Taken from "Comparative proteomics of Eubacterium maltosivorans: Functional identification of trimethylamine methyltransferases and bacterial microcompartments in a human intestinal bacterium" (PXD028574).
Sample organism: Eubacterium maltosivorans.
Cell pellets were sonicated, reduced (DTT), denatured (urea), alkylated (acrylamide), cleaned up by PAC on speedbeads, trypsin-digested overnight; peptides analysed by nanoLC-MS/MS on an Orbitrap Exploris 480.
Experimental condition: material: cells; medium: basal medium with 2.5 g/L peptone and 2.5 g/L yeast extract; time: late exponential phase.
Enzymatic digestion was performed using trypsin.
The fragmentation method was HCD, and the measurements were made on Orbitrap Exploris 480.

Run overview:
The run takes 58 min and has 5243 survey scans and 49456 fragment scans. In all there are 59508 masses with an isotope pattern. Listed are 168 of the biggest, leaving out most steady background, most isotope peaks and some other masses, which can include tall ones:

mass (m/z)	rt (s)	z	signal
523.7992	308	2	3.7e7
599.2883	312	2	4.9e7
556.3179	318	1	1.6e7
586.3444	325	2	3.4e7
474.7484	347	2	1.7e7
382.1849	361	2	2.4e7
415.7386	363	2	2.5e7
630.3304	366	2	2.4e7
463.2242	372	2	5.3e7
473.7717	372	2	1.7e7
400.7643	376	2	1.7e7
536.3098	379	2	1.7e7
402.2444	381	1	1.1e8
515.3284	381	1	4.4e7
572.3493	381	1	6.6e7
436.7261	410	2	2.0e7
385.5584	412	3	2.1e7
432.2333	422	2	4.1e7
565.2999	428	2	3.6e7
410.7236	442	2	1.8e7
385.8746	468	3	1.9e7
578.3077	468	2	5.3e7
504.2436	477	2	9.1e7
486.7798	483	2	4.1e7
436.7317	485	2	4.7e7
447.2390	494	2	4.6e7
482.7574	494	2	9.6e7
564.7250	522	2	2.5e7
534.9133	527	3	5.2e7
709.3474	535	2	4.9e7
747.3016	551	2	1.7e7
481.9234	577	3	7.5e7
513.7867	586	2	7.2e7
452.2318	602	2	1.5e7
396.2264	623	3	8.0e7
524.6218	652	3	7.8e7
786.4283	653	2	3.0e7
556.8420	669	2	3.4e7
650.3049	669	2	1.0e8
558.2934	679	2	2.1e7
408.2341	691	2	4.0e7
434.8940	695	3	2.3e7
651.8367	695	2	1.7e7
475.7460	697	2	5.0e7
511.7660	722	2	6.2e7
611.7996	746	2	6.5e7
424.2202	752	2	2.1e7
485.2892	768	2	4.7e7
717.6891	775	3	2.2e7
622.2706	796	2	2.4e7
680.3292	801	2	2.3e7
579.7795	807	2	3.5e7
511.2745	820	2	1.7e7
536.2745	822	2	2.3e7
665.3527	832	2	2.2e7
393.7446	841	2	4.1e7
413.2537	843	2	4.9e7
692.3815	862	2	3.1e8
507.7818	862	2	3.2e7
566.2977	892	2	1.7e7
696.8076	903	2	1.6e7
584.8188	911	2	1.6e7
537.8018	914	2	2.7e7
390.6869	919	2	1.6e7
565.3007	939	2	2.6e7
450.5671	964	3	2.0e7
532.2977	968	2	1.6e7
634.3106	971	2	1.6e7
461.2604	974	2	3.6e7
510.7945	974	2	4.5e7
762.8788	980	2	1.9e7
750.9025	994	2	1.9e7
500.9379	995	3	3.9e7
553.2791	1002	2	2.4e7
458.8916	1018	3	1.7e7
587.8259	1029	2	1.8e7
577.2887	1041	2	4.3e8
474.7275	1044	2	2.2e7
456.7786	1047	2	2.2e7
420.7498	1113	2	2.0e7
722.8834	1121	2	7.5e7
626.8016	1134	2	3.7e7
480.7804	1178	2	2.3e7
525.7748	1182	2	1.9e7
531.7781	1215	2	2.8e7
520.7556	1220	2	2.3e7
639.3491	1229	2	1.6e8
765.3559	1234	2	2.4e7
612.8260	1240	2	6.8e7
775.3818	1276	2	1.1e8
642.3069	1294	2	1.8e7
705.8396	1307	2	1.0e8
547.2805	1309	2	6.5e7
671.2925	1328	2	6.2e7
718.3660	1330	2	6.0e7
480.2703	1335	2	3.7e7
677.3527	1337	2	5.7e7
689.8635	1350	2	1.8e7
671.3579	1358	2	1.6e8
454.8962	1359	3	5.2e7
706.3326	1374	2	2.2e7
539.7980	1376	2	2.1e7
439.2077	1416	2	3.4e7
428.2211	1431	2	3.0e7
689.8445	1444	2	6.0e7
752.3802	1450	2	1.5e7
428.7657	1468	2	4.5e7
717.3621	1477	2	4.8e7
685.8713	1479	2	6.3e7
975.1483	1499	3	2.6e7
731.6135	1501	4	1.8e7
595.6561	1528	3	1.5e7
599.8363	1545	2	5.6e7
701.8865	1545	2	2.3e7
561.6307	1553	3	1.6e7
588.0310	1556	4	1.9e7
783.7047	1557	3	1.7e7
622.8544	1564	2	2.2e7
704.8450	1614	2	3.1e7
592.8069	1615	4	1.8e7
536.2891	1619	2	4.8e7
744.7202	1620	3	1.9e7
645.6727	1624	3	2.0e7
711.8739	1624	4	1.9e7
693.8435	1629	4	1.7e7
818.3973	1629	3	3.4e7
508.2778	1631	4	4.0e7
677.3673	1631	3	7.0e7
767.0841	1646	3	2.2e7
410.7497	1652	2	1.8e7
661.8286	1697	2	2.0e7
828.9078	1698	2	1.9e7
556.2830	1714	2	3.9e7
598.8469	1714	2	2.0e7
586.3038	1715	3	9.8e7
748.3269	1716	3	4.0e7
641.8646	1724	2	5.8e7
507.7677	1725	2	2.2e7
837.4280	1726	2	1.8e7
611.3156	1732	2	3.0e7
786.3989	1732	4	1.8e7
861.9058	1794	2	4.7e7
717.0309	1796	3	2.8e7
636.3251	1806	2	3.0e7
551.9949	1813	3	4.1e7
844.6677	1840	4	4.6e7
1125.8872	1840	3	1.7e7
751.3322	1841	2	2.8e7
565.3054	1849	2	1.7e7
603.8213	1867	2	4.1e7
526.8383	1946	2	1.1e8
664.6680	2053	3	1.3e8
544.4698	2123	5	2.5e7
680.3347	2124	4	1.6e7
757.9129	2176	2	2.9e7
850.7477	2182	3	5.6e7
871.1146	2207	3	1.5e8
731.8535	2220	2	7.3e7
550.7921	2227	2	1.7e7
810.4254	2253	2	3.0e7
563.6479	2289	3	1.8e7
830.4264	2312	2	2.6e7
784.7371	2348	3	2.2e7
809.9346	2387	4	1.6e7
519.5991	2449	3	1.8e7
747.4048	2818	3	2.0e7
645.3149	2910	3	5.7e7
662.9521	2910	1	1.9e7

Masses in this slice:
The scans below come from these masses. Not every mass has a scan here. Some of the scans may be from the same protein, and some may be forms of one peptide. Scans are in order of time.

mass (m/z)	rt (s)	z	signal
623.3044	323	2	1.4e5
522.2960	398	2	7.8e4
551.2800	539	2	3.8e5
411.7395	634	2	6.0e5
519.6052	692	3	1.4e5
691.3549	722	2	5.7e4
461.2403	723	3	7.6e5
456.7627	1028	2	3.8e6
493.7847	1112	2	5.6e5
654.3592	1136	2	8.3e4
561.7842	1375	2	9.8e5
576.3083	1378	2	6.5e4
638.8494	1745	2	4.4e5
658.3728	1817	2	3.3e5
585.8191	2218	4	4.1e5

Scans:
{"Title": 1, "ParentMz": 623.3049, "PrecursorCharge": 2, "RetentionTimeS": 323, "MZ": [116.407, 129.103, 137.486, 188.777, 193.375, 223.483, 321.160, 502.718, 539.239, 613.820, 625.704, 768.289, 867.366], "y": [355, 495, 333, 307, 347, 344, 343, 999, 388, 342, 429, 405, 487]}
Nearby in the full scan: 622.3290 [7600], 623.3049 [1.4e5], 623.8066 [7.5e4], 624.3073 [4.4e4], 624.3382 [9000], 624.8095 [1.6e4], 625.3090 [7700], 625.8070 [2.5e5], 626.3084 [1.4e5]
Proposed sequence: KLHVNDMSC[Propionamide]K - 75%
Protein: Copper-exporting P-type ATPase (CPZ25_004600, A0A2A5TA72), if the peptide is right
Peak annotations: 502.718: y8(2+), 129.103: y1-18, 867.366: y7, 768.289: y6, 539.239: y4, 321.160: y2

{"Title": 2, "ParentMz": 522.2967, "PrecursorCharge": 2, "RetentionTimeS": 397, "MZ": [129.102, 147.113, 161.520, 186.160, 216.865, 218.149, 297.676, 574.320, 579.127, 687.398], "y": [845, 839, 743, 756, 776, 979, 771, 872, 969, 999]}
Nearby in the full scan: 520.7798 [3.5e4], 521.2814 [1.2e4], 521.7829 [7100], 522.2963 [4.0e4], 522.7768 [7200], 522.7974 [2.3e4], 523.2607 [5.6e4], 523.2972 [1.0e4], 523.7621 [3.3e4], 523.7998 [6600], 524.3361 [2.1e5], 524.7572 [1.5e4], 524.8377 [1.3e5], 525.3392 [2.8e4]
Proposed sequence: NNKIAIGDAK - 90%
Protein: Orotidine 5'-phosphate decarboxylase (pyrF, A0A4P9C8T6)
Peak annotations: 687.398: y7, 218.149: y2, 574.320: y6, 129.102: y1-18, 147.113: y1

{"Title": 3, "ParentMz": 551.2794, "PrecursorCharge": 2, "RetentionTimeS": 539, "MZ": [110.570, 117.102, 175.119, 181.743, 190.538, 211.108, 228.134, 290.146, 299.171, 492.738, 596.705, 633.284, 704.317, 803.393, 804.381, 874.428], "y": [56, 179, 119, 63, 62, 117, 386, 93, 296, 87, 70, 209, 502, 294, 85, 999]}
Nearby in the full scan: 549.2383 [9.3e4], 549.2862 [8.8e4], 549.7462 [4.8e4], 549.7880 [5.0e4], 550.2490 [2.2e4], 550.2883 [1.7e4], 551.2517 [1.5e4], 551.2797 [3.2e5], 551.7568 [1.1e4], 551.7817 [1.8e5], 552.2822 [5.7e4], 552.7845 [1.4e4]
Proposed sequence: VQAVAVEDDR - 99%
Protein: NimC/NimA family protein (CPZ25_004665, A0A2A5TGD0)
Peak annotations: 874.428: y8, 704.317: y6, 228.134: b2, 299.171: b3, 803.393: y7, 633.284: y5, 175.119: y1, 211.108: b2-17, 290.146: y2, 492.738: y9-18(2+)

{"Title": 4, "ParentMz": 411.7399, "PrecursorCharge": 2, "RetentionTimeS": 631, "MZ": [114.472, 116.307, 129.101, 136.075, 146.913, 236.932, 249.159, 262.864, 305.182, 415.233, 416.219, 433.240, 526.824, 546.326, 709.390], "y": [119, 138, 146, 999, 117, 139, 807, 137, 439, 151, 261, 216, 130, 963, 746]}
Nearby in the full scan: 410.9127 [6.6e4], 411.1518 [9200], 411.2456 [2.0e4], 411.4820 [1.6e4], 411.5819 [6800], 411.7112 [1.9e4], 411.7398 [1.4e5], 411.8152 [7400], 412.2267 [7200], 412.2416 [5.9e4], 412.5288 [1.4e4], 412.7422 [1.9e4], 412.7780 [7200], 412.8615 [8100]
Proposed sequence: LYIQTGK - 95%
Protein: NimC/NimA family protein (CPZ25_004665, A0A2A5TGD0)
Peak annotations: 136.075: immonium Y, 546.326: y5, 249.159: a2, 709.390: y6, 305.182: y3, 416.219: y4-17, 433.240: y4, 415.233: y4-18, 129.101: y1-18

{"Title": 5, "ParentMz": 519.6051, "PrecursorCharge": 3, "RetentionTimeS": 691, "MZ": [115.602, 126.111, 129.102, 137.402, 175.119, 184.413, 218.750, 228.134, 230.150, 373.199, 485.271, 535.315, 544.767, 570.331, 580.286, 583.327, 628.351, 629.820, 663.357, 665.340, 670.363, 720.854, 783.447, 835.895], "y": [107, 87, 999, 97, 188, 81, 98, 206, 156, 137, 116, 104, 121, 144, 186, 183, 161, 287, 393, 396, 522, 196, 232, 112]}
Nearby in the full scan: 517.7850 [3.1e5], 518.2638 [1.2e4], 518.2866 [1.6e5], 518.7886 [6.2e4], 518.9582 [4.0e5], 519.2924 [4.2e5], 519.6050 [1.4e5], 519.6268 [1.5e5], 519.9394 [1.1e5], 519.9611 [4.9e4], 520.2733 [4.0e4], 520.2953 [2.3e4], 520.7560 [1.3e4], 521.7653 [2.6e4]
Proposed sequence: VQAVAVEDDRVEAR - 90%
Protein: NimC/NimA family protein (CPZ25_004665, A0A2A5TGD0)
Peak annotations: 665.340: y12(2+), 629.820: y11(2+), 228.134: b2, 720.854: y13-17(2+), 175.119: y1, 580.286: y10(2+), 373.199: y6(2+), 544.767: y9(2+)

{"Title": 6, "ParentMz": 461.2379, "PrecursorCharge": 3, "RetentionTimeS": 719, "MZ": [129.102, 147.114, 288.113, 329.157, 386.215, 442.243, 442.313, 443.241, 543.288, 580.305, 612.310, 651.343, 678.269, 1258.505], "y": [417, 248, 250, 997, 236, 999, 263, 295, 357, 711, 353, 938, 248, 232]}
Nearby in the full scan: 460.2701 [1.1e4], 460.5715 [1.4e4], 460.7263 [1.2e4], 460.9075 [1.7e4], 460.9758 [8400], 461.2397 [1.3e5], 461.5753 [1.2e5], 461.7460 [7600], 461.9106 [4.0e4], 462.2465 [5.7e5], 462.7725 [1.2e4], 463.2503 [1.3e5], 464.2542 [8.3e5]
Proposed sequence: RGDITSTAAQYAK - 90%
Protein: Orotidine 5'-phosphate decarboxylase (pyrF, A0A4P9C8T6)
Peak annotations: 442.243: b4, 329.157: b3, 651.343: y6, 580.305: y5, 129.102: y1-18, 543.288: b5, 612.310: b6-18, 147.114: y1

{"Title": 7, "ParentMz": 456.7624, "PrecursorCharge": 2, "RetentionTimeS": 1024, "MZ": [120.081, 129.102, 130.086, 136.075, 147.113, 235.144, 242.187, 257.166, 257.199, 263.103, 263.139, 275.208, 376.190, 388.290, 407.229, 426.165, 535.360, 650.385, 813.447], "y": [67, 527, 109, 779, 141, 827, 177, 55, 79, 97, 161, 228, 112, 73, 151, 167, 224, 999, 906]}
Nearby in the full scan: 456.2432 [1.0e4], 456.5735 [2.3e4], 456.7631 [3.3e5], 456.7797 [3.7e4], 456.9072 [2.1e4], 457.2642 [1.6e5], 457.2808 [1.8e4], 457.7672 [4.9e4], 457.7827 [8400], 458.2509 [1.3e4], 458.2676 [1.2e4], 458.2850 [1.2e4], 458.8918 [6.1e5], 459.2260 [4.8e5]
Proposed sequence: VYDFLKK - 99%
Protein: NimC/NimA family protein (CPZ25_004665, A0A2A5TGD0)
Peak annotations: 650.385: y5, 813.447: y6, 235.144: a2, 136.075: immonium Y, 129.102: y1-18, 275.208: y2, 535.360: y4, 242.187: int LK, 426.165: int YDF, 263.139: b2, 407.229: y6(2+), 147.113: y1, 130.086: y1-17, 263.103: int DF, 257.199: y2-18, 388.290: y3, 120.081: immonium F

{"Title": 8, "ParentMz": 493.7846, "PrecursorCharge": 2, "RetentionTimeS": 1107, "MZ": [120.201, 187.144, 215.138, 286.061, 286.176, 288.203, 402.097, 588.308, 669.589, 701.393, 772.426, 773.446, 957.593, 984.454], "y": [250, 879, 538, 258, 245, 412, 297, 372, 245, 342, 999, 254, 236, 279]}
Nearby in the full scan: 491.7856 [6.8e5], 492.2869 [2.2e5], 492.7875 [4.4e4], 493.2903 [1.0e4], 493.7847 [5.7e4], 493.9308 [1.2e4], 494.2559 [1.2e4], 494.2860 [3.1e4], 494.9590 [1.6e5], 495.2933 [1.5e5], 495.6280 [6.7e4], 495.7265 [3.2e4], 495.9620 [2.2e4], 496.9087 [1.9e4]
Proposed sequence: TLALGQDIR - 99%
Protein: Methionine synthase (CPZ25_018550, A0A4P9CC20)
Peak annotations: 772.426: y7, 187.144: a2, 215.138: b2, 288.203: y2, 588.308: y5, 701.393: y6, 286.176: b3

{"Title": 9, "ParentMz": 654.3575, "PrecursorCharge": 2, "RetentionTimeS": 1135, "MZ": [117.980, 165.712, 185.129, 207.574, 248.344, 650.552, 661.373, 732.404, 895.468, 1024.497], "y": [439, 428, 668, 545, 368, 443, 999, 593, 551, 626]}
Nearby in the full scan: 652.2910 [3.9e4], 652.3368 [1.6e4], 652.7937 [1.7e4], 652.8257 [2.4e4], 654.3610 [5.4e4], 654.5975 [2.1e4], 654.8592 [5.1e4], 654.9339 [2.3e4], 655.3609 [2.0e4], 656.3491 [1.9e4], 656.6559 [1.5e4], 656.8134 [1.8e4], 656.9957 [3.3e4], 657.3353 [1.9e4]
Proposed sequence: LAVEYAPNFKR - 90%
Protein: 4-hydroxythreonine-4-phosphate dehydrogenase PdxA (CPZ25_000950, A0A4P9C3T6)
Peak annotations: 661.373: y5, 185.129: b2, 732.404: y6, 895.468: y7

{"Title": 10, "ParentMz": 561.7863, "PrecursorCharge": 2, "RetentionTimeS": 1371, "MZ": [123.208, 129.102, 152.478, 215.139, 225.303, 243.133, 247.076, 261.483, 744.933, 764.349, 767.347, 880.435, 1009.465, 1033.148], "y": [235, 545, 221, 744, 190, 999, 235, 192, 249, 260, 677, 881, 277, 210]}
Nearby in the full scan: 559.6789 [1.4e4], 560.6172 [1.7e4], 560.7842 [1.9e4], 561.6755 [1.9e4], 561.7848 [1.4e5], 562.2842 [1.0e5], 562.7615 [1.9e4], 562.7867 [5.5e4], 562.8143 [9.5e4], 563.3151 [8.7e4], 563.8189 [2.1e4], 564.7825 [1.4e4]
Proposed sequence: IELCAFNGQK - 90%
Protein: NimC/NimA family protein (CPZ25_004665, A0A2A5TGD0)
Peak annotations: 243.133: b2, 880.435: y8, 215.139: a2, 767.347: y7, 129.102: y1-18, 1009.465: y9

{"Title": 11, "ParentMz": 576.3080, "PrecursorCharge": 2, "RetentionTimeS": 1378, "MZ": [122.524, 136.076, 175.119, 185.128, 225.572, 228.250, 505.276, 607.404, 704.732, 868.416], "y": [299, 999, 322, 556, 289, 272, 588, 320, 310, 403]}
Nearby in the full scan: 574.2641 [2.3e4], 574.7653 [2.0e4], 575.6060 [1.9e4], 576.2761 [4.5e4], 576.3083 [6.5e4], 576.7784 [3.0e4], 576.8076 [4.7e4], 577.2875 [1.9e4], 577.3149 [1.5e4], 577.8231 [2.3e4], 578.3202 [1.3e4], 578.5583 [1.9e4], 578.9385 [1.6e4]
Proposed sequence: LAVEYAPNFK - 90%
Protein: 4-hydroxythreonine-4-phosphate dehydrogenase PdxA (CPZ25_000950, A0A4P9C3T6)
Peak annotations: 136.076: immonium Y, 505.276: y4, 185.128: b2, 868.416: y7

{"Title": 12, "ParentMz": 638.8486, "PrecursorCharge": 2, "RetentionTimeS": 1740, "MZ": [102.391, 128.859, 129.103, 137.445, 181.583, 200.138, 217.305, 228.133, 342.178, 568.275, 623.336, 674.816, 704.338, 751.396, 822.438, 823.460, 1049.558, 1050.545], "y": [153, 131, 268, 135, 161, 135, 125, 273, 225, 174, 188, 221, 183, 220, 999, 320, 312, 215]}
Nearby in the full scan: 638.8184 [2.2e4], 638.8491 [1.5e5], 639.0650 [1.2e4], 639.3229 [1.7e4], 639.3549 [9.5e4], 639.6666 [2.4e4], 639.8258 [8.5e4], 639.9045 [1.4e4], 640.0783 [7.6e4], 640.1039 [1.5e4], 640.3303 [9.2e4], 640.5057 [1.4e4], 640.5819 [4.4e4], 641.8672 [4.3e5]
Proposed sequence: AGVNIAQSIFEK - 90%
Protein: Methionine synthase (CPZ25_018550, A0A4P9CC20)
Peak annotations: 822.438: y7, 1049.558: y9, 228.133: b3, 129.103: y1-18, 342.178: b4, 751.396: y6, 623.336: y5, 200.138: a3

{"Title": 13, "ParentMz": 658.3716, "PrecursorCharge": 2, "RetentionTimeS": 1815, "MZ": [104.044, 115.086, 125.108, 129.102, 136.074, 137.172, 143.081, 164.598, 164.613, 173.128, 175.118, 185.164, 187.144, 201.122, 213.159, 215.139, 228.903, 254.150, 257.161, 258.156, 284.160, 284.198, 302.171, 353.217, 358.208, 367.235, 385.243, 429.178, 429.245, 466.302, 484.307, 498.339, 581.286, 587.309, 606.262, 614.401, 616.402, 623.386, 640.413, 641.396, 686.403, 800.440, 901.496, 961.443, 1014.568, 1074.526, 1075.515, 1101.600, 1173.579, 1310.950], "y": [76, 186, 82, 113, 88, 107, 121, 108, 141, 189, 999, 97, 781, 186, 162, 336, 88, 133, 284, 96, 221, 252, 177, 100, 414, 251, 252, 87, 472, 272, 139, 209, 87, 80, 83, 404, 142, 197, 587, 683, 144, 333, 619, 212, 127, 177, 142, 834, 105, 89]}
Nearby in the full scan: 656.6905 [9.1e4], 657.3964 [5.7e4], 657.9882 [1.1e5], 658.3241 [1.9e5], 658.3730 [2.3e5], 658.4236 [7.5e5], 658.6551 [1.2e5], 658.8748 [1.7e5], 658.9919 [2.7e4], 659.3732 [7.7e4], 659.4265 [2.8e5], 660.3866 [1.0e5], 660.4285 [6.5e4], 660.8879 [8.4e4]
Proposed sequence: TISITNGMPILR - 99%
Protein: 4-hydroxythreonine-4-phosphate dehydrogenase PdxA (CPZ25_000950, A0A4P9C3T6)
Peak annotations: 175.118: y1, 1101.600: y10, 187.144: a2, 901.496: y8, 215.139: b2, 800.440: y7, 284.160: b3-18, 498.339: y4, 302.171: b3, 686.403: y6, 1014.568: y9

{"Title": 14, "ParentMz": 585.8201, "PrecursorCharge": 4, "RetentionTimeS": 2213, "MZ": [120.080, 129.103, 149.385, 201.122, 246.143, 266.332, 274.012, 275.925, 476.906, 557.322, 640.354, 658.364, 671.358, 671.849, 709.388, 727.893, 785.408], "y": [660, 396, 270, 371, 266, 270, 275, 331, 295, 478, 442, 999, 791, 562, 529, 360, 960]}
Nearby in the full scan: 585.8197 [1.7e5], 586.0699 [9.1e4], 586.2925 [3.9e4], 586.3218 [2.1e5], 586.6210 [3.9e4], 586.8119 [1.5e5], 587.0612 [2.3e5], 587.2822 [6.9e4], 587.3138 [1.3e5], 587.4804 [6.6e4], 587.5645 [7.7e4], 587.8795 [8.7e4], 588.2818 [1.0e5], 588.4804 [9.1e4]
Proposed sequence: VRPFGTIDLFEDKLYIQTGK - 90%
Protein: NimC/NimA family protein (CPZ25_004665, A0A2A5TGD0)
Peak annotations: 658.364: b6, 785.408: y13(2+), 671.358: y11(2+), 120.080: b2-17(2+), 709.388: y6, 557.322: b5, 640.354: b6-18, 129.103: y1-18, 727.893: y12(2+)

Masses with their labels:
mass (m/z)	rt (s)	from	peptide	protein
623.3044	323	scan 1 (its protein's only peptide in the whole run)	KLHVNDMSC[Propionamide]K (uncertain)	Copper-exporting P-type ATPase (A0A2A5TA72), if the peptide is right (rests on one peptide)
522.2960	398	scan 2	NNKIAIGDAK	pyrF
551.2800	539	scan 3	VQAVAVEDDR	NimC/NimA family protein (A0A2A5TGD0)
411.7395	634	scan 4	LYIQTGK	NimC/NimA family protein (A0A2A5TGD0)
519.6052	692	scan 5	VQAVAVEDDRVEAR	NimC/NimA family protein (A0A2A5TGD0)
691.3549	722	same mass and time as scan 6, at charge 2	RGDITSTAAQYAK	pyrF
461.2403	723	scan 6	RGDITSTAAQYAK	pyrF
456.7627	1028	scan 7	VYDFLKK	NimC/NimA family protein (A0A2A5TGD0)
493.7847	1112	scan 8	TLALGQDIR	Methionine synthase (A0A4P9CC20)
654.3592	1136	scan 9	LAVEYAPNFKR	4-hydroxythreonine-4-phosphate dehydrogenase PdxA (A0A4P9C3T6)
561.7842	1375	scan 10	IELCAFNGQK	NimC/NimA family protein (A0A2A5TGD0)
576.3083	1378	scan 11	LAVEYAPNFK	4-hydroxythreonine-4-phosphate dehydrogenase PdxA (A0A4P9C3T6)
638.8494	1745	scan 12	AGVNIAQSIFEK	Methionine synthase (A0A4P9CC20)
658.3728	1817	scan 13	TISITNGMPILR	4-hydroxythreonine-4-phosphate dehydrogenase PdxA (A0A4P9C3T6)
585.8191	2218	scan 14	VRPFGTIDLFEDKLYIQTGK	NimC/NimA family protein (A0A2A5TGD0)

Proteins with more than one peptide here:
- Scans 2 and 6: 2 peptides of Orotidine 5'-phosphate decarboxylase (pyrF, A0A4P9C8T6). These scans cover residues 87-109 of its 288 residues.
- Scans 3, 4, 5, 7, 10 and 14: 6 peptides of NimC/NimA family protein (CPZ25_004665, A0A2A5TGD0). These scans cover residues 4-10, 26-45, 59-68 and 72-85 of its 130 residues.
- Scans 8 and 12: 2 peptides of Methionine synthase (CPZ25_018550, A0A4P9CC20). These scans cover residues 307-315 and 780-791 of its 791 residues.
- Scans 9, 11 and 13: 3 peptides of 4-hydroxythreonine-4-phosphate dehydrogenase PdxA (CPZ25_000950, A0A4P9C3T6). These scans cover residues 282-293 and 321-331 of its 339 residues.